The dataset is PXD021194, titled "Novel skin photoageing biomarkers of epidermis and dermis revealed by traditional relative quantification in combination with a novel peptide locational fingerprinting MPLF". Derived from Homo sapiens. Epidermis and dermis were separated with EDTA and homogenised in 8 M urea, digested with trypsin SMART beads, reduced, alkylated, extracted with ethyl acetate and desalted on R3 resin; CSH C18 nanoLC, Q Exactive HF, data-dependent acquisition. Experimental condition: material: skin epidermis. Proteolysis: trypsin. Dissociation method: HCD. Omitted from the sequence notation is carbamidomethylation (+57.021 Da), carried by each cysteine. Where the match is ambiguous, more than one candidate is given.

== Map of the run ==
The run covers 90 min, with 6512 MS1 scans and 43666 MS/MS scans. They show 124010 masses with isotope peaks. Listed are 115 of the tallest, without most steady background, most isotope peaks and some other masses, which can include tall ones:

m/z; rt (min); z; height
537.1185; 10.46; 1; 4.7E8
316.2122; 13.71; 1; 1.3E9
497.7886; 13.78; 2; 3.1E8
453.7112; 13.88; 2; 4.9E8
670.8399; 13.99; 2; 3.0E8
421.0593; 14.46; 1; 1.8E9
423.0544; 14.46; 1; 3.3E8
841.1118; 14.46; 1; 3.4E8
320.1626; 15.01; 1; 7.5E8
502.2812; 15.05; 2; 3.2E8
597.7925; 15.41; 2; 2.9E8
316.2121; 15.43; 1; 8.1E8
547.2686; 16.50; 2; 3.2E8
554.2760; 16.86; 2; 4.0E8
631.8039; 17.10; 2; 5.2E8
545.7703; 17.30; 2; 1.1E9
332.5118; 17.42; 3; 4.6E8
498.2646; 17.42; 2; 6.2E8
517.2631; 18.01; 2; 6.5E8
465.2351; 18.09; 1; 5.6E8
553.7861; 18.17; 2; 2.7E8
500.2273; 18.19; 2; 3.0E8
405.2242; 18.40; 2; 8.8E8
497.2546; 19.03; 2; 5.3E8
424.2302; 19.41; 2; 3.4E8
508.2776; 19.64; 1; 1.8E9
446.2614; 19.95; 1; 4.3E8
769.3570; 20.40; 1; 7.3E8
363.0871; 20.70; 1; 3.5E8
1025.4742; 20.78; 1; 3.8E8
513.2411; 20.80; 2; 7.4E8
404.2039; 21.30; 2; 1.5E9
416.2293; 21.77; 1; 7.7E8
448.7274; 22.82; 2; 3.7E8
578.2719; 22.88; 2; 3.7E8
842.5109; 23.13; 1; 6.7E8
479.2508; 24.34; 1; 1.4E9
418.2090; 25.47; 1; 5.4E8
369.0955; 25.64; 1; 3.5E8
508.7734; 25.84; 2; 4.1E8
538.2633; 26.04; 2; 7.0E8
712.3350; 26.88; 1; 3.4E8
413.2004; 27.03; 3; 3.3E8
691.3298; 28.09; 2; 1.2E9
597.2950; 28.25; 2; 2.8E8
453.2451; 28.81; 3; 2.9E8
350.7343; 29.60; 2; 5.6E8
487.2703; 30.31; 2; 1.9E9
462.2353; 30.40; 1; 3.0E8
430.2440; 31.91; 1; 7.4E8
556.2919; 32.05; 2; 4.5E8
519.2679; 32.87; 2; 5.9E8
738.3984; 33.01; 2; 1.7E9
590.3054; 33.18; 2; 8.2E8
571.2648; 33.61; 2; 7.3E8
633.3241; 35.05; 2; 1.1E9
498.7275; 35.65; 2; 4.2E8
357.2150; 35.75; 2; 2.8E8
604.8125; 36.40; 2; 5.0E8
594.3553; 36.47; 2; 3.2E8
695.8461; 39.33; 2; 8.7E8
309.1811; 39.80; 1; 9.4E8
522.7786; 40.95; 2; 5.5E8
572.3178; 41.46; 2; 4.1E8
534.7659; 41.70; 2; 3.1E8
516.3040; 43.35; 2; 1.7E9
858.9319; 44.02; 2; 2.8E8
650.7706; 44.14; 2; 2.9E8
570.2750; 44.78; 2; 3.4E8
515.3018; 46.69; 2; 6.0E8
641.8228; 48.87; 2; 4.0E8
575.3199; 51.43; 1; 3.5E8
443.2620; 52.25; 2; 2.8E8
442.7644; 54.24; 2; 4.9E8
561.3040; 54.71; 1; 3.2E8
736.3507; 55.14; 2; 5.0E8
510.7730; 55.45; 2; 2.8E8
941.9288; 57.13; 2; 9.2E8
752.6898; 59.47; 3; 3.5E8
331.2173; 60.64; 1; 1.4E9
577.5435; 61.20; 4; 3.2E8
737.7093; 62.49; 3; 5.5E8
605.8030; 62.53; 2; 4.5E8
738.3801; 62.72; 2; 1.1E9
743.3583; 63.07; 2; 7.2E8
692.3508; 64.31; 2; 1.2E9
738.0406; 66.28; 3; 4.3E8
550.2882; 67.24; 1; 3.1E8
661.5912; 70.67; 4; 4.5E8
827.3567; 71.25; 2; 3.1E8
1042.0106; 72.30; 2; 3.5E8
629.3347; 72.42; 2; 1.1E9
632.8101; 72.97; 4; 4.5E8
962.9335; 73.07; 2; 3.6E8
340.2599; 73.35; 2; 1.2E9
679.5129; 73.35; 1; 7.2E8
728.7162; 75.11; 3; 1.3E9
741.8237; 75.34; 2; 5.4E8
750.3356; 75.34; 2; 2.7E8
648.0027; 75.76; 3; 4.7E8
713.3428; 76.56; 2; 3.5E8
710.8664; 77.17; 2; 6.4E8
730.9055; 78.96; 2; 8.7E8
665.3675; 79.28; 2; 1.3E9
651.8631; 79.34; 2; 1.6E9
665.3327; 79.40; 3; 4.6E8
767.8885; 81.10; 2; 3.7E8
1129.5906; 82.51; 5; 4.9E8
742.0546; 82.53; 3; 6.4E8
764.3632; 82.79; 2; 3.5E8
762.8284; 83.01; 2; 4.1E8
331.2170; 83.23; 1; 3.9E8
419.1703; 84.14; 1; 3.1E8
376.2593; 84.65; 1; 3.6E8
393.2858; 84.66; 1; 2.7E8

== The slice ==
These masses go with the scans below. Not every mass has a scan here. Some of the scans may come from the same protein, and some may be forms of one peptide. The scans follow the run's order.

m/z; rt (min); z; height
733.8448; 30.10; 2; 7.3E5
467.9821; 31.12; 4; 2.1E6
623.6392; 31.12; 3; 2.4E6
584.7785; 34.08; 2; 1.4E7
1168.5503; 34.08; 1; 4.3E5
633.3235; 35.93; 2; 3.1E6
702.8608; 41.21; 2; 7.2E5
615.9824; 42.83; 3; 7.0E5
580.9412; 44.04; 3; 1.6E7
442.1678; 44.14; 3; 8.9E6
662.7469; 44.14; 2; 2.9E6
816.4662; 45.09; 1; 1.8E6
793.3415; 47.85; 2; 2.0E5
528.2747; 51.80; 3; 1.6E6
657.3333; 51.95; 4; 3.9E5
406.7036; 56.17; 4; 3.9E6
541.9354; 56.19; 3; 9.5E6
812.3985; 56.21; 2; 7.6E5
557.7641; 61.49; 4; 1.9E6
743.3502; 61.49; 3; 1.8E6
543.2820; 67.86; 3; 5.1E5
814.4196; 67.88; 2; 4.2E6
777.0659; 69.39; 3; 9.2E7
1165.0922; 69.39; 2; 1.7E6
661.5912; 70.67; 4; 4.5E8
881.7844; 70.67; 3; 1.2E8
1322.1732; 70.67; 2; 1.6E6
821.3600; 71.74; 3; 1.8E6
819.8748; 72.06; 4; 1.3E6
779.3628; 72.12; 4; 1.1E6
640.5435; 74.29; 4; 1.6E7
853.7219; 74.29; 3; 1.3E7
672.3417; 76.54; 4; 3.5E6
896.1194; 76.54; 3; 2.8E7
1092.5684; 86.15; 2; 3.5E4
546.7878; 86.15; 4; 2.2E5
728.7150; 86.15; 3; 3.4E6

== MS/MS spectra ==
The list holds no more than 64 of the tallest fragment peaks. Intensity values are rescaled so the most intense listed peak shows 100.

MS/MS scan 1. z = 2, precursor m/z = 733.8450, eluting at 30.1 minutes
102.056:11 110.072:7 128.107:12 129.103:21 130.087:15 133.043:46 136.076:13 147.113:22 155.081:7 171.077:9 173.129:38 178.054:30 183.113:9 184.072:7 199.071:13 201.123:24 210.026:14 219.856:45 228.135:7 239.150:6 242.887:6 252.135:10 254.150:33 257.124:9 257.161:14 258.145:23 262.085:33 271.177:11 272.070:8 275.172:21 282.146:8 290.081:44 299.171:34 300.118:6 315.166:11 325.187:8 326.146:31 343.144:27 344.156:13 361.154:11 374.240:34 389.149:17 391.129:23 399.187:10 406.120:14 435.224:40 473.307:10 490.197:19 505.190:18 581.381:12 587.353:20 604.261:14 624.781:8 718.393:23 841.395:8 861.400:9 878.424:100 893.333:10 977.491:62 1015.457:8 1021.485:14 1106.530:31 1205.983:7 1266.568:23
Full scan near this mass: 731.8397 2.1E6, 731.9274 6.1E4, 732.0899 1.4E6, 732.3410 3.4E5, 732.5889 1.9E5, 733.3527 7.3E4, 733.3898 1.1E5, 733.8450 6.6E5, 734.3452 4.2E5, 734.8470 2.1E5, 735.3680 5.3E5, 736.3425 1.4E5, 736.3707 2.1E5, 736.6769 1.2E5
Annotation: immonium E = 102.06; y1-H2O = 129.10; y1-NH3 = 130.09; immonium C(cam) = 133.04; y1 = 147.11; a2 = 173.13; b2-H2O = 183.11; b2 = 201.12; int(VQ) = 228.14; y2-H2O = 257.16; y2-NH3 = 258.15; int(TC) = 262.09; int(CE-H2O) = 272.07; y2 = 275.17; int(CE) = 290.08; b3-H2O = 343.14; b3 = 361.15; y3 = 374.24; int(CEV) = 389.15; int(TCE) = 391.13; int(CMN) = 406.12; y4 = 473.31; b4 = 490.20; int(VCMN) = 505.19; y5 = 587.35; y10-H2O 2+ = 624.78; y6 = 718.39; y7-NH3 = 861.40; y7 = 878.42; y8 = 977.49; y9 = 1106.53; y10 = 1266.57
Ranking:
#1 VTCEVCMNVVQK (0.99)
Protein: Proactivator polypeptide-like 1 (PSAPL1, Q6NUJ1)

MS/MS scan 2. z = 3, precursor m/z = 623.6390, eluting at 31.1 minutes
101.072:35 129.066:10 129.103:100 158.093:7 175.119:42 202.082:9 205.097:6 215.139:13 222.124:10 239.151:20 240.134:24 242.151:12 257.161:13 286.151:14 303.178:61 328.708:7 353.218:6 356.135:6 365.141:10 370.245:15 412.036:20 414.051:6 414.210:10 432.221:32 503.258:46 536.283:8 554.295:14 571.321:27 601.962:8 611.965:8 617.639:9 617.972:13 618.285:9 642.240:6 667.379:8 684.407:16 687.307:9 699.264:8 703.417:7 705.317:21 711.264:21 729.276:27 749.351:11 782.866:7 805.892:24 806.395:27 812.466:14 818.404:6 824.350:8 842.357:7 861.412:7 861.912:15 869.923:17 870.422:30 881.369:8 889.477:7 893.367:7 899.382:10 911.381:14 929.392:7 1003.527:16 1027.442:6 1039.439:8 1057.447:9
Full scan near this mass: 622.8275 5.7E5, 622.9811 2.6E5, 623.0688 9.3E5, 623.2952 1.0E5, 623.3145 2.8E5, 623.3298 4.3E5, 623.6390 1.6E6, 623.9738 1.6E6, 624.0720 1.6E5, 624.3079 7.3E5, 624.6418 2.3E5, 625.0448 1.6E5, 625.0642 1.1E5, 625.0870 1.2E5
Annotation: immonium Q = 101.07; y1-NH3 = 158.09; y1 = 175.12; int(SN) = 202.08; b2-H2O = 239.15; b2-NH3 = 240.13; int(QI) = 242.15; b2 = 257.16; y2-NH3 = 286.15; y2 = 303.18; b3-NH3 = 353.22; y6-H2O 2+ = 356.14; y6 2+ = 365.14; b3 = 370.25; y3-H2O = 414.21; y3 = 432.22; y4 = 503.26; b5-NH3 = 554.30; b5 = 571.32; parent-H2O 3+ = 617.64; parent-H2O 3+ M+1 = 617.97; y5 = 642.24; b6-NH3 = 667.38; b6 = 684.41; y6-H2O = 711.26; y6 = 729.28; b7 = 812.47; y7-H2O = 824.35; y7 = 842.36; y15-H2O 2+ = 861.91; y8-H2O = 911.38; y8 = 929.39; y9-H2O = 1039.44; y9 = 1057.45
Ranking:
#1 KQISNLQQSISDAEQR with an aluminium ion in place of three protons (+23.958 Da) (unlocalised) (0.90)
Protein: Keratin, type II cytoskeletal 1 (KRT1, P04264) (or a close relative)

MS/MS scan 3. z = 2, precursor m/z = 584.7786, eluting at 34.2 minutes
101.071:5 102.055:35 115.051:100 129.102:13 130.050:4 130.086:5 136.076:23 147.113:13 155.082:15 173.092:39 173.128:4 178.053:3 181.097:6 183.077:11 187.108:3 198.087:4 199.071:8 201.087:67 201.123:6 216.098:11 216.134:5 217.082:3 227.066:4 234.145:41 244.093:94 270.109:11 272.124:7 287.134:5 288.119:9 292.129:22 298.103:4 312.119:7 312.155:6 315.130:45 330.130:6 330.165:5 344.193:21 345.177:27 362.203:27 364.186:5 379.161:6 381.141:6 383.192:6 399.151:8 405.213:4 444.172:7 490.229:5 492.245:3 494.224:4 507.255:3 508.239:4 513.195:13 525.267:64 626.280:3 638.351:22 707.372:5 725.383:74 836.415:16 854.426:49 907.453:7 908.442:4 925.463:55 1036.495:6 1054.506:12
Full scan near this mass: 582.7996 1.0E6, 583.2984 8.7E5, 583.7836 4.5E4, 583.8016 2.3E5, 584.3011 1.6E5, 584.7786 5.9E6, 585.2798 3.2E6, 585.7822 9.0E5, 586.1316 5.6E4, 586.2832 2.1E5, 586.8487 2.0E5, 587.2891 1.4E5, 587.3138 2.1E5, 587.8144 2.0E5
Annotation: immonium Q = 101.07; immonium E = 102.06; b1 = 115.05; y1-H2O = 129.10; y1-NH3 = 130.09; immonium Y = 136.08; y1 = 147.11; int(EA-CO) = 173.09; int(SL-CO) = 173.13; int(EA-H2O) = 183.08; int(ES-H2O) = 199.07; int(EA) = 201.09; int(SL) = 201.12; a2 = 216.10; y2-H2O = 216.13; int(ES) = 217.08; y2 = 234.15; b2 = 244.09; int(AES-H2O) = 270.11; a3 = 287.13; int(AES) = 288.12; int(YQ) = 292.13; int(EAE-H2O) = 312.12; int(ESL-H2O) = 312.16; b3 = 315.13; int(EAE) = 330.13; int(ESL) = 330.17; y3-H2O = 344.19; y3-NH3 = 345.18; y3 = 362.20; int(SLY) = 364.19; int(YQS) = 379.16; int(LYQ) = 405.21; b4 = 444.17; int(SLYQ) = 492.25; y4-H2O = 507.26; y4-NH3 = 508.24; b5-H2O = 513.20; y4 = 525.27; b6-H2O = 626.28; y5 = 638.35; y6-H2O = 707.37; y6 = 725.38; y7-H2O = 836.42; y7 = 854.43; y8-H2O = 907.45; y8-NH3 = 908.44; y8 = 925.46; y9-H2O = 1036.50; y9 = 1054.51
Ranking:
#1 (carb)-AEAESLYQSK (0.85)
#2 anything else (0.15)
Protein: Keratin, type II cytoskeletal 1 (KRT1, P04264) (or a close relative)

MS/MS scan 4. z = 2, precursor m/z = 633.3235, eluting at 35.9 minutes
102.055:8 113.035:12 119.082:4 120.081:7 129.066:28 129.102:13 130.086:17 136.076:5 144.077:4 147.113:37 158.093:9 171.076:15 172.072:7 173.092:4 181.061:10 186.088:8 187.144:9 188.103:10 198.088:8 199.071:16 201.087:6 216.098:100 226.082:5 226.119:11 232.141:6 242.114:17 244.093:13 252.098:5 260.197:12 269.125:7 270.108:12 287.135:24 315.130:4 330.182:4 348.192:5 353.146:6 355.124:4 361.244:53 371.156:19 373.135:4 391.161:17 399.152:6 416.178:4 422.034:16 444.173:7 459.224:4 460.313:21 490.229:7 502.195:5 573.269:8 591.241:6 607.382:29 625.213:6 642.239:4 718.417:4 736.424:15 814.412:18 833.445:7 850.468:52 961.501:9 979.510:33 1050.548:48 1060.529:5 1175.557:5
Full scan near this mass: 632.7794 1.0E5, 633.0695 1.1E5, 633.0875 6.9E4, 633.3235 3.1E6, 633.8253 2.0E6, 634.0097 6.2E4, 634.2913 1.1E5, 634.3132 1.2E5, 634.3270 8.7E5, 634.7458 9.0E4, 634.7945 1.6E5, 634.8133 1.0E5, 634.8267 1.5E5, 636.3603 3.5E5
Annotation: immonium E = 102.06; immonium F = 120.08; y1-H2O = 129.10; y1-NH3 = 130.09; y1 = 147.11; int(NA-CO) = 158.09; int(AE-CO) = 173.09; int(NA) = 186.09; a2 = 188.10; b2-H2O = 198.09; b2-NH3 = 199.07; int(AE) = 201.09; b2 = 216.10; int(EN-H2O) = 226.08; int(EN) = 244.09; y2 = 260.20; b3-H2O = 269.13; b3-NH3 = 270.11; b3 = 287.14; int(NAE) = 315.13; int(FVT-H2O) = 330.18; int(FVT) = 348.19; int(ENE-H2O) = 355.12; y3 = 361.24; int(ENE) = 373.14; int(NEF) = 391.16; b4-NH3 = 399.15; b4 = 416.18; int(AENE) = 444.17; y4 = 460.31; int(NEFV) = 490.23; y5 = 607.38; b6-NH3 = 642.24; y6-H2O = 718.42; y6 = 736.42; y7-NH3 = 833.45; y7 = 850.47; y8-H2O = 961.50; y8 = 979.51; y9 = 1050.55
Ranking:
#1 TNAENEFVTIK (0.99)
Protein: Keratin, type II cytoskeletal 1 (KRT1, P04264) (or a close relative)

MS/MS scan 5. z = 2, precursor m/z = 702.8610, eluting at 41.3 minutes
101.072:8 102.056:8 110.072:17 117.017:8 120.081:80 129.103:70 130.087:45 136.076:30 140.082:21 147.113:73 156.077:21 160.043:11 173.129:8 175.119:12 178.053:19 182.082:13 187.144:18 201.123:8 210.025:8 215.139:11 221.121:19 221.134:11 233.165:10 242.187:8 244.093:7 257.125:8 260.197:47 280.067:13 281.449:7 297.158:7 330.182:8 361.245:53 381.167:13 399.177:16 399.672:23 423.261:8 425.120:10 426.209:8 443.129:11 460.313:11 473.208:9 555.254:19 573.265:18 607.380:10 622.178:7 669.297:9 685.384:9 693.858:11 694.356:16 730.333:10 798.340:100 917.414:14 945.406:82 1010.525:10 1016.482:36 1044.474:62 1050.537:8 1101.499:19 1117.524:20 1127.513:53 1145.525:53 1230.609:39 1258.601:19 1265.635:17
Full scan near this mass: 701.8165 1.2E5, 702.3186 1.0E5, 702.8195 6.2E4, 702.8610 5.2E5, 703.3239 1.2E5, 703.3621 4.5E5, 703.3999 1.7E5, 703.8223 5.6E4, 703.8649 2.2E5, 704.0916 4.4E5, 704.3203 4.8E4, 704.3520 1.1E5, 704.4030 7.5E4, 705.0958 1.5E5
Compared with scan 4, the neutral mass is about 139.08 Da heavier. Recurring here: that scan's y1, y2, y3, y4, y5 and y9. Shifted by that mass: scan 4's b3 to 426.21 (b4 here), b4 to 555.25 (b5 here).
Annotation: immonium E = 102.06; immonium F = 120.08; y1-H2O = 129.10; y1-NH3 = 130.09; y1 = 147.11; int(VT-CO) = 173.13; int(TI-CO) = 187.14; int(VT) = 201.12; int(TI) = 215.14; y2-H2O = 242.19; int(EN) = 244.09; y2 = 260.20; y3 = 361.25; b7 2+ = 399.67; b4 = 426.21; y4 = 460.31; b8 2+ = 473.21; b5 = 555.25; b10 2+ = 573.27; y5 = 607.38; b6 = 669.30; parent-H2O 2+ = 693.86; parent-H2O 2+ M+1 = 694.36; b7 = 798.34; a8 = 917.41; b8 = 945.41; a9 = 1016.48; b9 = 1044.47; y9 = 1050.54; a10 = 1117.52; b10-H2O = 1127.51; b10 = 1145.53; y11-H2O = 1230.61; b11 = 1258.60
Ranking:
#1 RTN(-nh3)AENEFVTIK (0.70)
#2 anything else (0.30)
Protein: Keratin, type II cytoskeletal 1 (KRT1, P04264) (or a close relative), if the peptide is right

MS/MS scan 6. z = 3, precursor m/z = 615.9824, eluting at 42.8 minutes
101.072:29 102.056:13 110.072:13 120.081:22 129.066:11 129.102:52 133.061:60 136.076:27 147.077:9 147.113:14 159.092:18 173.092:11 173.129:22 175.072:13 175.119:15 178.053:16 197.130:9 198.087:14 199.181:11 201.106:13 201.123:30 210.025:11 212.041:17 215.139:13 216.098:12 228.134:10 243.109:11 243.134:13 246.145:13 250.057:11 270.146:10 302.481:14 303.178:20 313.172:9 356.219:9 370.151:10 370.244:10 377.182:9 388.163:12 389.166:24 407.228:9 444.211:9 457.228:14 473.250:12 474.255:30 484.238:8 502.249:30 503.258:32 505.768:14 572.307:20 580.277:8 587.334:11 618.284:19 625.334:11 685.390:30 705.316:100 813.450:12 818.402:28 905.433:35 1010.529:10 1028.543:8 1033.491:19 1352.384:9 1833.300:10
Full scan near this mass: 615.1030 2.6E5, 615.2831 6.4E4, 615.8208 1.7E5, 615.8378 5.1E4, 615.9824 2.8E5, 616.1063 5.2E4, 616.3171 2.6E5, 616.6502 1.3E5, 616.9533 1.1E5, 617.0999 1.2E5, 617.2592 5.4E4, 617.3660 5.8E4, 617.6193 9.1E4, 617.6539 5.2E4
Relative to scan 2, the neutral mass is about 22.97 Da lighter. Recurring here: scan 2's b3, y1, y2 and y4.
Annotation: immonium Q = 101.07; immonium E = 102.06; b2-H2O 2+ = 120.08; y1 = 175.12; y2 = 303.18; b3 = 370.24; b7 2+ = 407.23; y8-H2O 2+ = 444.21; y4 = 503.26; b9-H2O 2+ = 505.77; b5 = 572.31; y5 = 618.28; b6 = 685.39; y6 = 705.32; b7 = 813.45; y7 = 818.40; y8 = 905.43; b9-H2O = 1010.53; b9 = 1028.54; y9 = 1033.49
Ranking:
#1 KQISN(deam)LQQSISDAEQR (0.90)
#2 KQ(deam)ISNLQQSISDAEQR (0.05)
Too few site-determining ions to place the modification firmly.
Protein: Keratin, type II cytoskeletal 1 (KRT1, P04264) (or a close relative)

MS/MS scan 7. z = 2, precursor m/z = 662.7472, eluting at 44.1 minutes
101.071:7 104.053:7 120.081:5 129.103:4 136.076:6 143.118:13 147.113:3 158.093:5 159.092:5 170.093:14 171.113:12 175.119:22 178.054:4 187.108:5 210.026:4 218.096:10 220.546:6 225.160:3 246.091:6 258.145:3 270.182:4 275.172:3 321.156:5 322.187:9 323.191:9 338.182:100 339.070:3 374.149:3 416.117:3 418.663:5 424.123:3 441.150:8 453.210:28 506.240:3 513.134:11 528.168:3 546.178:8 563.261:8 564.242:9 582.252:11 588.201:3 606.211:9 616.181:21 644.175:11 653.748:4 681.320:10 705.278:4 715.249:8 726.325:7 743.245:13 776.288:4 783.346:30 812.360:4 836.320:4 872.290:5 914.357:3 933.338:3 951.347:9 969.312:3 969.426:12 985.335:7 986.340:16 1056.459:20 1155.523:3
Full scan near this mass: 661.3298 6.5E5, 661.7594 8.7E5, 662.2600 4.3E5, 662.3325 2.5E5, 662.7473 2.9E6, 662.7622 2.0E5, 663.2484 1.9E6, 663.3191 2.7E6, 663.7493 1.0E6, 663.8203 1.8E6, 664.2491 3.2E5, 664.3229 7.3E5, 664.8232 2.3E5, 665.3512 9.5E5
Annotation: immonium Q = 101.07; immonium M = 104.05; immonium Y = 136.08; y1-NH3 = 158.09; y1 = 175.12; a2 = 218.10; b2 = 246.09; y2-NH3 = 321.16; y2 = 338.18; b3 = 374.15; y3 = 453.21; b4 = 513.13; y4-H2O = 564.24; y4 = 582.25; a5 = 616.18; b5 = 644.18; parent-H2O 2+ = 653.75; y5 = 681.32; a6 = 715.25; b6 = 743.25; y6 = 812.36; b7 = 872.29; y7-H2O = 933.34; y7 = 951.35
Ranking:
#1 NMQDMVEDYR and an aluminium ion in place of three protons (+23.958 Da), position not fixed by the fragments (0.90)
Protein: Keratin, type II cytoskeletal 1 (KRT1, P04264) (or a close relative)

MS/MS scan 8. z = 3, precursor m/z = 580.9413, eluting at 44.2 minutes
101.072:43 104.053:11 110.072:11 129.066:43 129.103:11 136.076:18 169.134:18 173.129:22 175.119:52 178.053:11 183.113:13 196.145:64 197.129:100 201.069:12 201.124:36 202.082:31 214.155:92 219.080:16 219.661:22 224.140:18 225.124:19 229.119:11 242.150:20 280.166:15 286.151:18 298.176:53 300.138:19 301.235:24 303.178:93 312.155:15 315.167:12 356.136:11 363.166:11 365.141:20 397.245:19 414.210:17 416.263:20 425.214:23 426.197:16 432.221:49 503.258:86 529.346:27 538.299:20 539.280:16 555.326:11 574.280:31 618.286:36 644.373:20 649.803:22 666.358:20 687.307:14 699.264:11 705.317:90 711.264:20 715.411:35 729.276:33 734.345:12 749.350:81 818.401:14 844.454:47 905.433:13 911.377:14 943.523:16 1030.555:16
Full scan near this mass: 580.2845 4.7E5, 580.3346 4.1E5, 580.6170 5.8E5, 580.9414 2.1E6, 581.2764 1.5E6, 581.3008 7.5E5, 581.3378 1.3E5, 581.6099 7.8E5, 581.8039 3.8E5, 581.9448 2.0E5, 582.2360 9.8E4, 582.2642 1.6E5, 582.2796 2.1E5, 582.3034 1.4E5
Annotation: none
Ranking: none found

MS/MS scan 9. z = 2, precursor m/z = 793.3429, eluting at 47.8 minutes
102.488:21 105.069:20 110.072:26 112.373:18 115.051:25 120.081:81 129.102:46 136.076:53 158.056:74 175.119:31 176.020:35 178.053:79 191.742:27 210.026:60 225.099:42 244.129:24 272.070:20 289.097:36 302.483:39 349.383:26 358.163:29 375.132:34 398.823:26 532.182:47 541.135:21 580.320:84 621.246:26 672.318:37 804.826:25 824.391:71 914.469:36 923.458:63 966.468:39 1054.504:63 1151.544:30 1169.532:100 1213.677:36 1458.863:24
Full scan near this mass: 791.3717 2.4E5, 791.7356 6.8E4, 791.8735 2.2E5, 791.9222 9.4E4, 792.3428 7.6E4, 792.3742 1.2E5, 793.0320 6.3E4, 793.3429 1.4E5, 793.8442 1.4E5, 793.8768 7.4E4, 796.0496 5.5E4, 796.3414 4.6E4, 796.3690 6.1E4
Annotation: y1-H2O = 129.10; immonium Y = 136.08; b1 = 158.06; y2-NH3 = 244.13; b2-NH3 = 272.07; b2 = 289.10; int(MQD) = 375.13; b4 = 532.18; y4 = 580.32; y6 = 824.39; y7 = 923.46; y8 = 1054.50; y9 = 1169.53
Ranking:
#1 (carb)-NMQDMVEDYRNK (0.75)
#2 anything else (0.25)
Protein: Keratin, type II cytoskeletal 1 (KRT1, P04264) (or a close relative), if the peptide is right

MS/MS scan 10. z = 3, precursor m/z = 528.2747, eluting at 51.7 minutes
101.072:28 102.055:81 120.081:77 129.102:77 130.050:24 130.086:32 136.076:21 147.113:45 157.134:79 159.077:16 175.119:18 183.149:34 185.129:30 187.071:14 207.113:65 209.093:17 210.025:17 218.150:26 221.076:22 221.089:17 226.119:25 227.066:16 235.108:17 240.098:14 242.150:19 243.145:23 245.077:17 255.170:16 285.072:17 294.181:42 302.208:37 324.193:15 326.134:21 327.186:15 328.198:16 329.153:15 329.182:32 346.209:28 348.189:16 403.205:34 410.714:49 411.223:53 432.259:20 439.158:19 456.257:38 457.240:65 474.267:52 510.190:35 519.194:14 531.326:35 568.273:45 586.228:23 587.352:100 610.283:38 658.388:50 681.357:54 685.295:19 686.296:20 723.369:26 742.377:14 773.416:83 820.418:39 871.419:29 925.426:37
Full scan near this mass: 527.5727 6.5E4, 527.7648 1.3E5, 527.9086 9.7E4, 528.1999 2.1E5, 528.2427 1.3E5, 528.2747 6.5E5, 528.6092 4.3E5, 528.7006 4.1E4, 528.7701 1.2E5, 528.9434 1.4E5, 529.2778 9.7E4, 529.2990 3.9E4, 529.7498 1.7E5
Annotation: immonium Q = 101.07; immonium E = 102.06; y1-H2O = 129.10; y1-NH3 = 130.09; y1 = 147.11; y2 = 218.15; b2-NH3 = 226.12; b2 = 243.15; y5 2+ = 294.18; int(LN(-nh3)D) = 326.13; y3-H2O = 328.20; y3-NH3 = 329.18; y3 = 346.21; y4-H2O = 456.26; y4-NH3 = 457.24; y4 = 474.27; b5 = 568.27; y5 = 587.35; y6 = 658.39; b6 = 681.36; y7 = 773.42; b8 = 925.43
Ranking:
#1 NKLN(-nh3)DLEDALQQAK (0.40)
#2 N(-nh3)KLNDLEDALQQAK (0.35)
#3 anything else (0.25)
Too few site-determining ions to place the modification firmly.
Protein: Keratin, type II cytoskeletal 1 (KRT1, P04264) (or a close relative), if the peptide is right

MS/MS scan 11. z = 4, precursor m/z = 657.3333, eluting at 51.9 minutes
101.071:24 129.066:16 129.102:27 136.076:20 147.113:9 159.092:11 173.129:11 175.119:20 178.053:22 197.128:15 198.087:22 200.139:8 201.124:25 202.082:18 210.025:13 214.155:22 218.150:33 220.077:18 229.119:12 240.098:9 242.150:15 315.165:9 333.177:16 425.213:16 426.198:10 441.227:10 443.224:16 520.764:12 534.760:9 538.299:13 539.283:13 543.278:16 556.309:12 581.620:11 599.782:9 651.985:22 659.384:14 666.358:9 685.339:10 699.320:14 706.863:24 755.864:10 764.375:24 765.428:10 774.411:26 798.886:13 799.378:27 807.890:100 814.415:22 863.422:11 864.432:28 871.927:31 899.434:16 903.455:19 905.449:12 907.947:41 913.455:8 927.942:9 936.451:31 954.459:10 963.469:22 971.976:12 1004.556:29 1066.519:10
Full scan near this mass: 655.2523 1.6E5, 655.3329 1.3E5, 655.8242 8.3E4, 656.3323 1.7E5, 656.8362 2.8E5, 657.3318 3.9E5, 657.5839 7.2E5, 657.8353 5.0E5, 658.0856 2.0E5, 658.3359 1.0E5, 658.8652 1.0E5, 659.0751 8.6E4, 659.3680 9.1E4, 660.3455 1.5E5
Annotation: a1 = 101.07; y1-H2O = 129.10; y1 = 147.11; y2-H2O = 200.14; y2-NH3 = 201.12; int(SN) = 202.08; a2 = 214.16; y2 = 218.15; b2 = 242.15; y3-H2O = 315.17; y3 = 333.18; b4-H2O = 425.21; b4-NH3 = 426.20; b4 = 443.22; b5-H2O = 538.30; b5-NH3 = 539.28; b5 = 556.31; b6-H2O = 666.36; y13 2+ = 706.86; y14-NH3 2+ = 755.86; y14 2+ = 764.38; y15-H2O 2+ = 798.89; y15-NH3 2+ = 799.38; y15 2+ = 807.89; y16 2+ = 864.43; y17-NH3 2+ = 899.43; y17 2+ = 907.95; y18-NH3 2+ = 963.47; y18 2+ = 971.98
Ranking:
#1 QISNLQQSISDAEQRGEN(-nh3)ALKDAK (0.55)
#2 QISNLQQSISDAEQ(-nh3)RGENALKDAK (0.15)
#3 anything else (0.30)
Too few site-determining ions to place the modification firmly.
Protein: Keratin, type II cytoskeletal 1 (KRT1, P04264) (or a close relative), if the peptide is right

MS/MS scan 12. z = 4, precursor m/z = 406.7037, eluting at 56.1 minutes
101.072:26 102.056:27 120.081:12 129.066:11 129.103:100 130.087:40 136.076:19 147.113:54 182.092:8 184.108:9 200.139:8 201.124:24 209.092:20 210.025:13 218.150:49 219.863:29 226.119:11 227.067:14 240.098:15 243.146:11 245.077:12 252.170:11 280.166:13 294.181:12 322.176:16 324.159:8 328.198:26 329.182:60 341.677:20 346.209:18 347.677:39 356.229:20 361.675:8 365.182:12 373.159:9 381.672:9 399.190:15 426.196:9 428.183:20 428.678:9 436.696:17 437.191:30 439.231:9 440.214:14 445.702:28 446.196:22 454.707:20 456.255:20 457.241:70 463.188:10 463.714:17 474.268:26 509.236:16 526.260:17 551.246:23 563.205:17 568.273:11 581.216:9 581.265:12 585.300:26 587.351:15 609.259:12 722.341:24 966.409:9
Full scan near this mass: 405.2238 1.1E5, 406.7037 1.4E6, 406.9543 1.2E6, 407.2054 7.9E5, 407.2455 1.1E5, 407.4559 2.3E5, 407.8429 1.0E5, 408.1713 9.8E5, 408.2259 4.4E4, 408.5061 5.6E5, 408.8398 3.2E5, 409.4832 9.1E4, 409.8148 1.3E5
Annotation: immonium Q = 101.07; immonium E = 102.06; y1-H2O = 129.10; y1-NH3 = 130.09; y1 = 147.11; y2-H2O = 200.14; y2-NH3 = 201.12; y2 = 218.15; b2-NH3 = 226.12; b2 = 243.15; y5 2+ = 294.18; y3-H2O = 328.20; y3-NH3 = 329.18; y3 = 346.21; b3 = 356.23; y7 2+ = 399.19; y8-H2O 2+ = 454.71; y4-H2O = 456.26; y4-NH3 = 457.24; y8 2+ = 463.71; y4 = 474.27; b5-NH3 = 568.27; b5 = 585.30; y5 = 587.35; b8 = 966.41
Ranking:
#1 NKLNDLEDALQQAK, carrying an aluminium ion in place of three protons (+23.958 Da) at an undetermined site (0.90)
Protein: Keratin, type II cytoskeletal 1 (KRT1, P04264) (or a close relative)

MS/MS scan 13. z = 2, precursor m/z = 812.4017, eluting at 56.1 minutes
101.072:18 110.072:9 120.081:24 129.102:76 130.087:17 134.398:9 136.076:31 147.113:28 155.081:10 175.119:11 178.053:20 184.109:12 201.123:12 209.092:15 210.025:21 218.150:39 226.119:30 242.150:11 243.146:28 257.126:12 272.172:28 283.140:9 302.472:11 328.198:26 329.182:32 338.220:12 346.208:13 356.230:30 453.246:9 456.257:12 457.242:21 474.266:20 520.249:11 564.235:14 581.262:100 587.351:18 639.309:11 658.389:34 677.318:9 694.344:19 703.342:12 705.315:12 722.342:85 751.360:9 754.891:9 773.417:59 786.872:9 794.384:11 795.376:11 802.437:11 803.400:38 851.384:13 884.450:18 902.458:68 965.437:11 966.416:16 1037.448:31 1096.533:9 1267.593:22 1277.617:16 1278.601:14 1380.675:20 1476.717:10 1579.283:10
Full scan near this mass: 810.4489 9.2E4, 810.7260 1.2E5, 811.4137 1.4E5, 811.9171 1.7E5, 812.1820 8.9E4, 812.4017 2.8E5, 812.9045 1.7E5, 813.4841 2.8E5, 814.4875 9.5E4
Same neutral mass as scan 12, at another charge and at about the same time. A modification may sit on another residue here, which would move the fragments between the two sites. Recurring here: that scan's b2, b3, b8, y1, y2, y3, y4 and y5.
Annotation: immonium Q = 101.07; y1-H2O = 129.10; y1-NH3 = 130.09; y1 = 147.11; y2-NH3 = 201.12; y2 = 218.15; b2-NH3 = 226.12; int(LQ) = 242.15; b2 = 243.15; int(QQ) = 257.13; y3-H2O = 328.20; y3-NH3 = 329.18; b3-H2O = 338.22; y3 = 346.21; b3 = 356.23; b4-NH3 = 453.25; y4-H2O = 456.26; y4-NH3 = 457.24; y4 = 474.27; y5 = 587.35; y6 = 658.39; a6 = 694.34; b6-NH3 = 705.32; b6 = 722.34; y7 = 773.42; parent-H2O 2+ = 803.40; b7 = 851.38; y8-H2O = 884.45; y8 = 902.46; b8 = 966.42; b9 = 1037.45; b11 = 1278.60
Ranking:
#1 NKLNDLEDALQQAK plus an aluminium ion in place of three protons (+23.958 Da), site not determined (0.90)
Protein: Keratin, type II cytoskeletal 1 (KRT1, P04264) (or a close relative)

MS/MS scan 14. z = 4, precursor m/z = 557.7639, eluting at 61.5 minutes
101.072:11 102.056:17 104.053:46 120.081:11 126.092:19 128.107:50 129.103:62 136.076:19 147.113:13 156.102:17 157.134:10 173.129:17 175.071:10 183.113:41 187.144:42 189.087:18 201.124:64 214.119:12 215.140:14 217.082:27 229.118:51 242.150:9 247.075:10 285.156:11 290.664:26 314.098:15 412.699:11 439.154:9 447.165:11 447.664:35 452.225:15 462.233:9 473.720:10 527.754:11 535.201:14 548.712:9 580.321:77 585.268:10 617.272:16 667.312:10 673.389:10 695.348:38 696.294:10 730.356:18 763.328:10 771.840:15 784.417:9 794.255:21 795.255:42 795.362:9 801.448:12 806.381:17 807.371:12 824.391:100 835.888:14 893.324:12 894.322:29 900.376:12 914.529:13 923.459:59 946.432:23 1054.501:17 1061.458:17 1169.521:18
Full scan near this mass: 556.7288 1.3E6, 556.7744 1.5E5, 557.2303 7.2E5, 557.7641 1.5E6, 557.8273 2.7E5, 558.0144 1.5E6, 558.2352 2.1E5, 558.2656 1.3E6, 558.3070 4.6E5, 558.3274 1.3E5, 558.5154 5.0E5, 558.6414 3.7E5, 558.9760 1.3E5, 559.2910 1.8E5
Annotation: immonium Q = 101.07; immonium E = 102.06; immonium M = 104.05; y1-H2O = 129.10; immonium Y = 136.08; y1 = 147.11; int(SE-CO) = 189.09; a2 = 201.12; int(SE) = 217.08; b2 = 229.12; int(DM) = 247.08; y4 2+ = 290.66; y6 2+ = 412.70; y7 2+ = 462.23; y8 2+ = 527.75; y4 = 580.32; y9 2+ = 585.27; y16 3+ = 667.31; y5 = 695.35; y12-NH3 2+ = 763.33; y12 2+ = 771.84; y6-H2O = 806.38; y6-NH3 = 807.37; y6 = 824.39; y13 2+ = 835.89; y7 = 923.46; y8 = 1054.50; y9 = 1169.52
Ranking:
#1 LDSELKNMQDMVEDYRNK (0.99)
Protein: Keratin, type II cytoskeletal 1 (KRT1, P04264) (or a close relative)

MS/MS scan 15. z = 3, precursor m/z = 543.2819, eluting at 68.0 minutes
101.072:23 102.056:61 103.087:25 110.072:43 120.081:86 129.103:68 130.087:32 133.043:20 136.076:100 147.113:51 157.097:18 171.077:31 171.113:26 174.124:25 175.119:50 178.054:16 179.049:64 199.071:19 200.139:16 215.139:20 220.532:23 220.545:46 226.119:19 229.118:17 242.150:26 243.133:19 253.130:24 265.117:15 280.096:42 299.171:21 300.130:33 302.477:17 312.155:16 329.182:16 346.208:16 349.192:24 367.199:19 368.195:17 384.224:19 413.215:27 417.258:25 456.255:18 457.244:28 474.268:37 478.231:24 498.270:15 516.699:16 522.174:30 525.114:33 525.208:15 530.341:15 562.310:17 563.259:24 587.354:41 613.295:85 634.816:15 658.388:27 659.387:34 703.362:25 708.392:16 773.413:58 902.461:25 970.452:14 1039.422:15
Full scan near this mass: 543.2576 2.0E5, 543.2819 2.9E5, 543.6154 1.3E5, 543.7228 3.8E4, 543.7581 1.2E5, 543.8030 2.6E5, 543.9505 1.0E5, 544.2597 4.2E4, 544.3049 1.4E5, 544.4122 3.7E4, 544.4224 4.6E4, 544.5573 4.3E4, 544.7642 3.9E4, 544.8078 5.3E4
Against scan 13, this peptide measures about 4.04 Da heavier. Shared peaks include that scan's y1, y3, y4, y5, y6, y7 and y8. Moved by the same mass: that scan's b8 to 970.45.
Annotation: immonium Q = 101.07; immonium E = 102.06; y1-H2O = 129.10; y1-NH3 = 130.09; b2 2+ = 136.08; y1 = 147.11; y2-H2O = 200.14; b2-H2O = 253.13; y3-NH3 = 329.18; y3 = 346.21; b3-NH3 = 367.20; b3 = 384.22; y4-H2O = 456.26; y4-NH3 = 457.24; y4 = 474.27; b4 = 498.27; y5 = 587.35; b5 = 613.30; y6 = 658.39; y7 = 773.41; y8 = 902.46; b8 = 970.45
Ranking:
#1 (fo)-NKLNDLEDALQQAK (0.90)
Protein: Keratin, type II cytoskeletal 1 (KRT1, P04264) (or a close relative)

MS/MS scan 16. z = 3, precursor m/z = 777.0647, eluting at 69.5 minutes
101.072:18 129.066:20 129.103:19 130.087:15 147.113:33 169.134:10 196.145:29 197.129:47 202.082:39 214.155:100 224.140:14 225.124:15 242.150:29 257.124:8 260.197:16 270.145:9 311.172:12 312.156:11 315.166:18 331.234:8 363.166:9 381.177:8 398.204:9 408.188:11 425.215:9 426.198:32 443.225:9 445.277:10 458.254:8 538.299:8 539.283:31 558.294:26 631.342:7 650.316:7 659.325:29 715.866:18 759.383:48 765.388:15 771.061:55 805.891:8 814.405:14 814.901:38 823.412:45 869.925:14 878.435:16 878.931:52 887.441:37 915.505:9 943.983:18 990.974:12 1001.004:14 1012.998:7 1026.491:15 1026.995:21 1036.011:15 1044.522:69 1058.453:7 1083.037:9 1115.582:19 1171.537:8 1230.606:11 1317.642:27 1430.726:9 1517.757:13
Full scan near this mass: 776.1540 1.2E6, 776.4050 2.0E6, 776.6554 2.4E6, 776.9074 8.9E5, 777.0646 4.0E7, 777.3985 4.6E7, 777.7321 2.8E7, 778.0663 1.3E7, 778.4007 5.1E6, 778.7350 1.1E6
Annotation: a1 = 101.07; y1-H2O = 129.10; y1-NH3 = 130.09; y1 = 147.11; int(SN) = 202.08; a2 = 214.16; b2-H2O = 224.14; b2-NH3 = 225.12; b2 = 242.15; int(QQ) = 257.12; y2 = 260.20; b3-H2O = 311.17; b3-NH3 = 312.16; int(ISN) = 315.17; y3 = 331.23; b4-H2O = 425.22; b4-NH3 = 426.20; b4 = 443.23; y4 = 445.28; y8 2+ = 458.25; b5-H2O = 538.30; b5-NH3 = 539.28; y10 2+ = 558.29; y6 = 631.34; y12-H2O 2+ = 650.32; y12 2+ = 659.33; y13 2+ = 715.87; y14 2+ = 759.38; parent-H2O 3+ = 771.06; y15-H2O 2+ = 814.41; y15-NH3 2+ = 814.90; y15 2+ = 823.41; b16-NH3 2+ = 869.93; b16 2+ = 878.44; y16-NH3 2+ = 878.93; y16 2+ = 887.44; y8 = 915.51; y17 2+ = 943.98; b18-H2O 2+ = 990.97; y18 2+ = 1001.00; b19-H2O 2+ = 1026.49; b19-H2O 2+ M+1 = 1027.00; y19-NH3 2+ = 1036.01; b20-H2O 2+ = 1083.04; y10 = 1115.58; y11 = 1230.61; y12 = 1317.64; y13 = 1430.73; y14 = 1517.76
Ranking:
#1 QISNLQQSISDAEQRGENALK (0.99)
Protein: Keratin, type II cytoskeletal 1 (KRT1, P04264) (or a close relative)

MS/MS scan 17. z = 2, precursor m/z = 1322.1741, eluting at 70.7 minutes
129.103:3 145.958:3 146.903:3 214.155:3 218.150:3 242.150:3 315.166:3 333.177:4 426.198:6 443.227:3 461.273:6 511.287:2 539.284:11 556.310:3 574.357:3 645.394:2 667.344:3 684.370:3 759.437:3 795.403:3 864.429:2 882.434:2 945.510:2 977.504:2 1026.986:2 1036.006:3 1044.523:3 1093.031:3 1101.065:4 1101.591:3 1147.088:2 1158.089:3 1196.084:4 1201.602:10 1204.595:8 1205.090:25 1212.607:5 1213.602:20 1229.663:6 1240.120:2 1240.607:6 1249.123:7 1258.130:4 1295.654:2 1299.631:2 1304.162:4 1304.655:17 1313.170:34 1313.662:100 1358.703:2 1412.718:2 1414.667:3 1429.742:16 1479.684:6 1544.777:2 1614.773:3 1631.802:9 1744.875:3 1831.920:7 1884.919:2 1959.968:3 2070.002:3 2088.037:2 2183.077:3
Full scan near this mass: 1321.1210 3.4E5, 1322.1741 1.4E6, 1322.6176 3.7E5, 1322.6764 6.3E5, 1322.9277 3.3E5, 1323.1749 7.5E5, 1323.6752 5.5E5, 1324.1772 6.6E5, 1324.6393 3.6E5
Compared with scan 16, this peptide measures about 314.16 Da heavier. The peaks in common include scan 16's b2 and b4. Shifted by that mass: scan 16's y1 to 461.27 (y4 here), y2 to 574.36 (y5 here), y3 to 645.39 (y6 here), y4 to 759.44 (y7 here), y6 to 945.51 (y9 here).
Annotation: y1-H2O = 129.10; a2 = 214.16; y2 = 218.15; b2 = 242.15; y3-H2O = 315.17; y3 = 333.18; b4-NH3 = 426.20; b4 = 443.23; y4 = 461.27; b5-NH3 = 539.28; b5 = 556.31; y5 = 574.36; y6 = 645.39; b6-NH3 = 667.34; b6 = 684.37; y7 = 759.44; b7-NH3 = 795.40; y16-NH3 2+ = 864.43; b8-NH3 = 882.43; y9 = 945.51; b19-NH3 2+ = 1026.99; y19-NH3 2+ = 1036.01; y19 2+ = 1044.52; y20 2+ = 1101.07; b21-H2O 2+ = 1147.09; y21 2+ = 1158.09; y22 2+ = 1201.60; b22-H2O 2+ = 1204.60; b22-NH3 2+ = 1205.09; b22 2+ = 1213.60; y11 = 1229.66; b23-H2O 2+ = 1240.12; b23-NH3 2+ = 1240.61; b23 2+ = 1249.12; parent-H2O 2+ = 1313.17; parent-NH3 2+ = 1313.66; y12 = 1358.70; y13-NH3 = 1412.72; y13 = 1429.74; y14 = 1544.78; y15-NH3 = 1614.77; y15 = 1631.80; y16 = 1744.88; y17 = 1831.92; b17 = 1884.92; y18 = 1959.97; b19 = 2070.00; y19 = 2088.04; b20 = 2183.08
Ranking:
#1 QISNLQQSISDAEQRGENALKDAK (0.99)
Protein: Keratin, type II cytoskeletal 1 (KRT1, P04264) (or a close relative)

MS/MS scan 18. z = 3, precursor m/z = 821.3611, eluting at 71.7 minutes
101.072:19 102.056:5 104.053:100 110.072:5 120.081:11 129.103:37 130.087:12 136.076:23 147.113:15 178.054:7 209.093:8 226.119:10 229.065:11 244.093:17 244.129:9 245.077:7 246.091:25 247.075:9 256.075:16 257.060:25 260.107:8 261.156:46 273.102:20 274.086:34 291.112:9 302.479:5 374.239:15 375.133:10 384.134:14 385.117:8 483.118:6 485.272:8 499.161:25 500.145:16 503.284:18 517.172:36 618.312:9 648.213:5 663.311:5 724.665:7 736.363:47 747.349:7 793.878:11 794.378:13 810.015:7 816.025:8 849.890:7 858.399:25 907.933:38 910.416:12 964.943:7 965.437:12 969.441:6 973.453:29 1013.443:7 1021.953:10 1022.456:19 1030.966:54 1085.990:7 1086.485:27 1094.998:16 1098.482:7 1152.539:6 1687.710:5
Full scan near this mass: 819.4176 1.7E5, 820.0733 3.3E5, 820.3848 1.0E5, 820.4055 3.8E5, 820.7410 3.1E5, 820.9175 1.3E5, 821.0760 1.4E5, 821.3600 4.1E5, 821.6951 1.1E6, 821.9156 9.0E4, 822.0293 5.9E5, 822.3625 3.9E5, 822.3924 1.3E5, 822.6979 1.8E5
Annotation: immonium Q = 101.07; immonium E = 102.06; immonium M = 104.05; y1-H2O = 129.10; y1-NH3 = 130.09; immonium Y = 136.08; y1 = 147.11; int(QD) = 244.09; y2-NH3 = 244.13; int(ED) = 245.08; a2 = 246.09; int(DM) = 247.08; b2-H2O = 256.08; b2-NH3 = 257.06; int(MQ) = 260.11; y2 = 261.16; b2 = 274.09; y3 = 374.24; int(MQD) = 375.13; b3-H2O = 384.13; b3-NH3 = 385.12; y4-H2O = 485.27; b4-H2O = 499.16; b4-NH3 = 500.15; y4 = 503.28; b4 = 517.17; y5 = 618.31; b5 = 648.21; y11 2+ = 736.36; y6 = 747.35; y12 2+ = 793.88; y12 2+ M+1 = 794.38; y13-NH3 2+ = 849.89; y13 2+ = 858.40; y14 2+ = 907.93; y7 = 910.42; y15-NH3 2+ = 964.94; y15-NH3 2+ M+1 = 965.44; y15 2+ = 973.45; y16-H2O 2+ = 1021.95; y16-NH3 2+ = 1022.46; y16 2+ = 1030.97; y17-H2O 2+ = 1085.99; y17-NH3 2+ = 1086.49; y17 2+ = 1095.00
Ranking:
#1 (fo)-NMQDMVEDYRNKYEDEINK (0.45)
#2 anything else (0.55)
Protein: Keratin, type II cytoskeletal 1 (KRT1, P04264) (or a close relative), if the peptide is right

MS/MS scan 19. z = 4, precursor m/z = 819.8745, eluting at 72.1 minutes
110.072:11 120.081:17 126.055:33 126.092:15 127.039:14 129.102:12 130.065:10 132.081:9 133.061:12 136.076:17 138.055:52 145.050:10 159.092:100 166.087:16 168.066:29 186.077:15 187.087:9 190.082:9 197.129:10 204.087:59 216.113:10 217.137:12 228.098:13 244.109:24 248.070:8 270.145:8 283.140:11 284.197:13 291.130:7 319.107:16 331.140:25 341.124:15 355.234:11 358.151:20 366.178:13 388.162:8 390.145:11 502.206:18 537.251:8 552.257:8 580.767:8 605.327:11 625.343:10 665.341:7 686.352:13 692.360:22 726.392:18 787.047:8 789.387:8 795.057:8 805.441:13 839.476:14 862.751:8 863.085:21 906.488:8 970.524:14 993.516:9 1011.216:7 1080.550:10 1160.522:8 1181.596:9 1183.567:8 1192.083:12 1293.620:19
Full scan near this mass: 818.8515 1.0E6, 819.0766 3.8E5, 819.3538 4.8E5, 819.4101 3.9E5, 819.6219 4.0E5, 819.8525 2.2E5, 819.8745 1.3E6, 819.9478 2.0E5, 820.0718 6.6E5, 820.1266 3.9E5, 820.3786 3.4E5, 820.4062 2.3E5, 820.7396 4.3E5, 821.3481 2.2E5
Annotation: immonium H = 110.07; oxonium HexNAc fragment = 138.06; immonium W = 159.09; oxonium HexNAc-2H2O = 168.07; oxonium HexNAc-H2O = 186.08; oxonium HexNAc = 204.09; b3 = 366.18; b4 = 552.26; y5 = 625.34; b5 = 665.34; y6 = 726.39; Y0 3+ = 795.06; y7 = 839.48; Y1 3+ = 862.75; Y1 3+ M+1 = 863.09; y8 = 970.52; Y0 2+ = 1192.08; Y1 2+ = 1293.62
Ranking:
#1 LDHWLMSN(HexNAc2Hex3)SSELMITHALER as its M+1 isotope (0.90)
Protein: Proactivator polypeptide-like 1 (PSAPL1, Q6NUJ1)

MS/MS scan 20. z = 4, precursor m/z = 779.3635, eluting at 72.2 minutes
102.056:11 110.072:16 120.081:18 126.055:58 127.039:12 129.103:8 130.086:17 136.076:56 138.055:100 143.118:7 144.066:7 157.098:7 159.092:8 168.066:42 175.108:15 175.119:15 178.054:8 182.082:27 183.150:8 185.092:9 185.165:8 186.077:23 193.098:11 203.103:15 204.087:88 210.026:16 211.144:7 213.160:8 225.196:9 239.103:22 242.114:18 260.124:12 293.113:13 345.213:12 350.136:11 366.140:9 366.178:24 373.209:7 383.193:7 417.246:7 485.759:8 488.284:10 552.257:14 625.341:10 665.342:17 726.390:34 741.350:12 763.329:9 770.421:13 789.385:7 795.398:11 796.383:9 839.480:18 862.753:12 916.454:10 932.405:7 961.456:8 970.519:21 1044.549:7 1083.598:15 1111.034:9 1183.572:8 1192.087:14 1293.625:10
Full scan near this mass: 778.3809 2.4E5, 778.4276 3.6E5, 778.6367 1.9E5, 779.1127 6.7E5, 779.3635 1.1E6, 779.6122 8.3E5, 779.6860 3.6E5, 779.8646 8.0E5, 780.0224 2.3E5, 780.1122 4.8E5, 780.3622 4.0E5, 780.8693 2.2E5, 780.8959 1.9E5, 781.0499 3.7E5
Annotation: immonium E = 102.06; immonium H = 110.07; oxonium HexNAc fragment = 138.06; oxonium HexNAc fragment = 144.07; immonium W = 159.09; oxonium HexNAc-2H2O = 168.07; y1 = 175.12; oxonium HexNAc-H2O = 186.08; oxonium HexNAc = 204.09; oxonium HexHexNAc = 366.14; b3 = 366.18; y3 = 417.25; y8 2+ = 485.76; y4 = 488.28; b4 = 552.26; y5 = 625.34; b5 = 665.34; y6 = 726.39; b6 = 796.38; y7 = 839.48; Y1 3+ = 862.75; y16 2+ = 916.45; y8 = 970.52; y9 = 1083.60; Y0 2+ = 1192.09; Y1 2+ = 1293.63
Ranking:
#1 LDHWLMSN(HexNAc2Hex2)SSELMITHALER as its M+1 isotope (0.90)
Protein: Proactivator polypeptide-like 1 (PSAPL1, Q6NUJ1)

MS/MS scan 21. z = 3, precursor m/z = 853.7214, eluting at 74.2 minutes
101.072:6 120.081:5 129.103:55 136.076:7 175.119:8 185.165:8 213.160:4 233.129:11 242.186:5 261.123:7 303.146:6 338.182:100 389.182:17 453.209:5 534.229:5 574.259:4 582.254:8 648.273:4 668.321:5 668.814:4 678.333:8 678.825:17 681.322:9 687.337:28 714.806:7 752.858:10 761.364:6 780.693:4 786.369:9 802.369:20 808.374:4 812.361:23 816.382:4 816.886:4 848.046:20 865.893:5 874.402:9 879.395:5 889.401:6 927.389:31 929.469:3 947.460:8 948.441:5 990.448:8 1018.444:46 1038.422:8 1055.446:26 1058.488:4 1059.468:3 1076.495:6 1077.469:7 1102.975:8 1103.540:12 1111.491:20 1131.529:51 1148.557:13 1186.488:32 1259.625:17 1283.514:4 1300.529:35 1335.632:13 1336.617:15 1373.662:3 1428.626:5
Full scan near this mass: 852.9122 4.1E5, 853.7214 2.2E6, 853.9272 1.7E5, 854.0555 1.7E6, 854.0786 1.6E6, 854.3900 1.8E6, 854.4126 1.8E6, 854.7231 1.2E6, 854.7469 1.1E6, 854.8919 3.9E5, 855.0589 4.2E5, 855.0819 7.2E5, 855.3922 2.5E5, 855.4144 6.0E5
Against scan 7, the neutral mass is about 1234.66 Da heavier. The peaks in common include that scan's y1, y2, y3, y4, y5 and y6.
Annotation: immonium Q = 101.07; immonium Y = 136.08; y1 = 175.12; int(LK) = 242.19; y2 = 338.18; y3 = 453.21; b5 = 574.26; y4 = 582.25; b12-H2O 2+ = 678.33; b12-NH3 2+ = 678.83; y5 = 681.32; b6 = 687.34; b13 2+ = 752.86; y19 3+ = 786.37; b7 = 802.37; b14-NH3 2+ = 808.37; y6 = 812.36; b14 2+ = 816.89; parent-NH3 3+ = 848.05; b15-NH3 2+ = 865.89; b15 2+ = 874.40; y14 2+ = 879.40; b8 = 889.40; y7 = 927.39; a9 = 990.45; b9 = 1018.44; y8-NH3 = 1038.42; y8 = 1055.45; b19-NH3 2+ = 1102.98; a10 = 1103.54; b19 2+ = 1111.49; b10 = 1131.53; y9 = 1186.49; b11 = 1259.63; y10-NH3 = 1283.51; y10 = 1300.53; b12 = 1373.66; y11 = 1428.63
Ranking:
#1 SDQSRLDSELKNMQDMVEDYR (0.99)
Protein: Keratin, type II cytoskeletal 1 (KRT1, P04264) (or a close relative)

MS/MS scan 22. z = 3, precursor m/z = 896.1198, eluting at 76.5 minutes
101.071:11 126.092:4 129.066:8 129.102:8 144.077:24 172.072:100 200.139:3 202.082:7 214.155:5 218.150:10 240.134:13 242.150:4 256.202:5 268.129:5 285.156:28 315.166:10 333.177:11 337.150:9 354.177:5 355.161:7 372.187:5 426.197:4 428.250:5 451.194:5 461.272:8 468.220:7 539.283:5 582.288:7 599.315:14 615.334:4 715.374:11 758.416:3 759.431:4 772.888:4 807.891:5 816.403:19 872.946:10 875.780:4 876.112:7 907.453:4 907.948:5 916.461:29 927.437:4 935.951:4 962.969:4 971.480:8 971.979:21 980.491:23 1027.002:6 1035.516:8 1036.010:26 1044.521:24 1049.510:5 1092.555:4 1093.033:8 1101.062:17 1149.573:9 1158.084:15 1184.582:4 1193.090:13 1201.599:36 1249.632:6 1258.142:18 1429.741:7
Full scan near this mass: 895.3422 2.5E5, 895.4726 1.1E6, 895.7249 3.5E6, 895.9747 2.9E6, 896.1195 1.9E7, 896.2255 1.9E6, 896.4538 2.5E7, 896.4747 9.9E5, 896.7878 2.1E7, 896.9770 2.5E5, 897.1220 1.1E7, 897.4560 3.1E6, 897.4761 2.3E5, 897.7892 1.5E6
Compared with scan 17, the neutral mass is about 43.00 Da heavier. Recurring here: scan 17's y3, y4, y7, y13, y19 2+, y20 2+, y21 2+ and y22 2+. Shifted by that mass: scan 17's b2 to 285.16, b5 to 599.32.
Annotation: immonium Q = 101.07; y1-H2O = 129.10; a1 = 144.08; b1 = 172.07; y2-H2O = 200.14; int(SN) = 202.08; int(LQ-CO) = 214.16; y2 = 218.15; int(LQ) = 242.15; b2-NH3 = 268.13; b2 = 285.16; y3-H2O = 315.17; y3 = 333.18; b3-H2O = 354.18; b3-NH3 = 355.16; b3 = 372.19; int(ISNL) = 428.25; y4 = 461.27; b4-H2O = 468.22; b5-NH3 = 582.29; b5 = 599.32; y11 2+ = 615.33; y13 2+ = 715.37; y7 = 759.43; y14 2+ = 772.89; y15-NH3 2+ = 807.89; y15 2+ = 816.40; y16 2+ = 872.95; y17-H2O 2+ = 907.45; y17-NH3 2+ = 907.95; y17 2+ = 916.46; y18-H2O 2+ = 971.48; y18-NH3 2+ = 971.98; y18 2+ = 980.49; y19-H2O 2+ = 1035.52; y19-NH3 2+ = 1036.01; y19 2+ = 1044.52; y20-NH3 2+ = 1092.56; y20 2+ = 1101.06; y21-NH3 2+ = 1149.57; y21 2+ = 1158.08; y22-NH3 2+ = 1193.09; y22 2+ = 1201.60; y23-NH3 2+ = 1249.63; y23 2+ = 1258.14; y13 = 1429.74
Ranking:
#1 (carb)-QISNLQQSISDAEQRGENALKDAK (0.90)
Protein: Keratin, type II cytoskeletal 1 (KRT1, P04264) (or a close relative)

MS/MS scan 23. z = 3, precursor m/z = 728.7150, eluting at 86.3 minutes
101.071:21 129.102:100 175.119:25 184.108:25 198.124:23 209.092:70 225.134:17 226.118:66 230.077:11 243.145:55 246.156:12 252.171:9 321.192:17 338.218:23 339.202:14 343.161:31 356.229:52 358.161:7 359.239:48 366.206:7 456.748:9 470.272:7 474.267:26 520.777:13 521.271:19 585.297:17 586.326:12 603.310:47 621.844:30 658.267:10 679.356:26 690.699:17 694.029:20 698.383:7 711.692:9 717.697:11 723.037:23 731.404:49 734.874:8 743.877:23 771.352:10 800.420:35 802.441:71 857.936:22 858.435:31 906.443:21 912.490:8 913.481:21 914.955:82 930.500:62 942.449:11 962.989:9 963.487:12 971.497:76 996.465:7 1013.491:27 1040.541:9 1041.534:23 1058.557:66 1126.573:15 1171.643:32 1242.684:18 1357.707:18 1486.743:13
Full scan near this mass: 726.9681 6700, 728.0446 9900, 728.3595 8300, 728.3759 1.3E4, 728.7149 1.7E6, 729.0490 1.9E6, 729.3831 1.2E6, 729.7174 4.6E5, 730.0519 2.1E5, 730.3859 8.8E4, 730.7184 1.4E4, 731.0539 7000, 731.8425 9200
Relative to scan 12, the neutral mass is about 560.34 Da heavier. Shared peaks include that scan's b2, b3 and b5. Shifted by that mass, divided by the ion's charge: scan 12's y7 2+ to 679.36 (y12 2+ here), y8 2+ to 743.88 (y13 2+ here).
Annotation: immonium Q = 101.07; y1 = 175.12; b2-H2O = 225.13; b2-NH3 = 226.12; int(ND) = 230.08; b2 = 243.15; y2 = 246.16; b3-H2O = 338.22; b3-NH3 = 339.20; int(LND) = 343.16; b3 = 356.23; int(DLE) = 358.16; y3 = 359.24; y6 2+ = 366.21; y8-H2O 2+ = 456.75; b4 = 470.27; y4 = 474.27; y9-H2O 2+ = 520.78; y9-NH3 2+ = 521.27; b5 = 585.30; y10 2+ = 586.33; y5 = 603.31; y11 2+ = 621.84; y12 2+ = 679.36; y18 3+ = 690.70; b6 = 698.38; parent-NH3 3+ = 723.04; y6 = 731.40; y13-H2O 2+ = 734.87; y13 2+ = 743.88; y14 2+ = 800.42; y7 = 802.44; y15 2+ = 857.94; y15 2+ M+1 = 858.44; y16-NH3 2+ = 906.44; y8-H2O = 912.49; y8-NH3 = 913.48; y16 2+ = 914.96; y8 = 930.50; b8 = 942.45; y17-NH3 2+ = 962.99; y17-NH3 2+ M+1 = 963.49; y17 2+ = 971.50; b9-NH3 = 996.47; b9 = 1013.49; y9-H2O = 1040.54; y9-NH3 = 1041.53; y9 = 1058.56; b10 = 1126.57; y10 = 1171.64; y11 = 1242.68; y12 = 1357.71; y13 = 1486.74
Ranking:
#1 NKLNDLEDALQQAKEDLAR (0.99)
Protein: Keratin, type II cytoskeletal 1 (KRT1, P04264) (or a close relative)

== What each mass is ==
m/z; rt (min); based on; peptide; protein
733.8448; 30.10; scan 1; VTCEVCMNVVQK; PSAPL1
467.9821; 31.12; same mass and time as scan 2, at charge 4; KQISNLQQSISDAEQR with an aluminium ion in place of three protons (+23.958 Da); the site is not settled; KRT1 (or a close relative)
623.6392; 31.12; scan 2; KQISNLQQSISDAEQR with an aluminium ion in place of three protons (+23.958 Da); the site is not settled; KRT1 (or a close relative)
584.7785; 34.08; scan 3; (carb)-AEAESLYQSK; KRT1 (or a close relative)
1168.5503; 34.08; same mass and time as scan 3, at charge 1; (carb)-AEAESLYQSK; KRT1 (or a close relative)
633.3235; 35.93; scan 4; TNAENEFVTIK; KRT1 (or a close relative)
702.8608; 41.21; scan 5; RTN(-nh3)AENEFVTIK (uncertain); KRT1 (or a close relative), if the peptide is right
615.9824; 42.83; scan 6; KQISN(deam)LQQSISDAEQR (site uncertain); KRT1 (or a close relative)
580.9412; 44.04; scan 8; not assigned; -
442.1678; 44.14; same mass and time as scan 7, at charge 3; NMQDMVEDYR + an aluminium ion in place of three protons (+23.958 Da) (site open); KRT1 (or a close relative)
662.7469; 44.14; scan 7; NMQDMVEDYR with an aluminium ion in place of three protons (+23.958 Da) (unlocalised); KRT1 (or a close relative)
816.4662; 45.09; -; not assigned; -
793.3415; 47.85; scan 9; (carb)-NMQDMVEDYRNK (uncertain); KRT1 (or a close relative), if the peptide is right
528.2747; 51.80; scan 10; NKLN(-nh3)DLEDALQQAK (only a guess); KRT1 (or a close relative), if the peptide is right
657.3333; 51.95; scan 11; QISNLQQSISDAEQRGEN(-nh3)ALKDAK (uncertain); KRT1 (or a close relative), if the peptide is right
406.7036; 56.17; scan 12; NKLNDLEDALQQAK, carrying an aluminium ion in place of three protons (+23.958 Da) at an undetermined site; KRT1 (or a close relative)
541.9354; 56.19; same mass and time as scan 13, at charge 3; NKLNDLEDALQQAK with an aluminium ion in place of three protons (+23.958 Da) (unlocalised); KRT1 (or a close relative)
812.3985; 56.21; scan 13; NKLNDLEDALQQAK with an aluminium ion in place of three protons (+23.958 Da) (unlocalised); KRT1 (or a close relative)
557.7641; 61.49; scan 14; LDSELKNMQDMVEDYRNK; KRT1 (or a close relative)
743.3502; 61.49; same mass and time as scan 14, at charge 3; LDSELKNMQDMVEDYRNK; KRT1 (or a close relative)
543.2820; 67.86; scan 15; (fo)-NKLNDLEDALQQAK; KRT1 (or a close relative)
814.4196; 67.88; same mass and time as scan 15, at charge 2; (fo)-NKLNDLEDALQQAK; KRT1 (or a close relative)
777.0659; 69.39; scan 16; QISNLQQSISDAEQRGENALK; KRT1 (or a close relative)
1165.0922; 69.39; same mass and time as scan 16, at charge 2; QISNLQQSISDAEQRGENALK; KRT1 (or a close relative)
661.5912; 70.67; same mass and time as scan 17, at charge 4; QISNLQQSISDAEQRGENALKDAK; KRT1 (or a close relative)
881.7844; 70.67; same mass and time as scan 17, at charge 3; QISNLQQSISDAEQRGENALKDAK; KRT1 (or a close relative)
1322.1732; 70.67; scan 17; QISNLQQSISDAEQRGENALKDAK; KRT1 (or a close relative)
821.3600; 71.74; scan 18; (fo)-NMQDMVEDYRNKYEDEINK (only a guess); KRT1 (or a close relative), if the peptide is right
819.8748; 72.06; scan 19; LDHWLMSN(HexNAc2Hex3)SSELMITHALER as its M+1 isotope; PSAPL1
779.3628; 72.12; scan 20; LDHWLMSN(HexNAc2Hex2)SSELMITHALER as its M+1 isotope; PSAPL1
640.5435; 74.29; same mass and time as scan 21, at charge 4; SDQSRLDSELKNMQDMVEDYR; KRT1 (or a close relative)
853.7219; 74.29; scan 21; SDQSRLDSELKNMQDMVEDYR; KRT1 (or a close relative)
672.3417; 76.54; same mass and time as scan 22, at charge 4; (carb)-QISNLQQSISDAEQRGENALKDAK; KRT1 (or a close relative)
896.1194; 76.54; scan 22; (carb)-QISNLQQSISDAEQRGENALKDAK; KRT1 (or a close relative)
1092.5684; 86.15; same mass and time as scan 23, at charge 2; NKLNDLEDALQQAKEDLAR; KRT1 (or a close relative)
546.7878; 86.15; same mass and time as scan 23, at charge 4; NKLNDLEDALQQAKEDLAR; KRT1 (or a close relative)
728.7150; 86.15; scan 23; NKLNDLEDALQQAKEDLAR; KRT1 (or a close relative)

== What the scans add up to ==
- Scans 1, 19 and 20: 2 peptides of Proactivator polypeptide-like 1 (PSAPL1, Q6NUJ1). These scans cover residues 292-323 of its 521 residues.
- Scans 2, 3, 4, 6, 7, 12, 13, 14, 15, 16, 17, 21, 22 and 23: 10 peptides of Keratin, type II cytoskeletal 1 (KRT1, P04264). These scans cover residues 247-269, 278-288, 367-376 and 417-460 of its 644 residues. Scans 5, 9, 10, 11 and 18 may belong here too.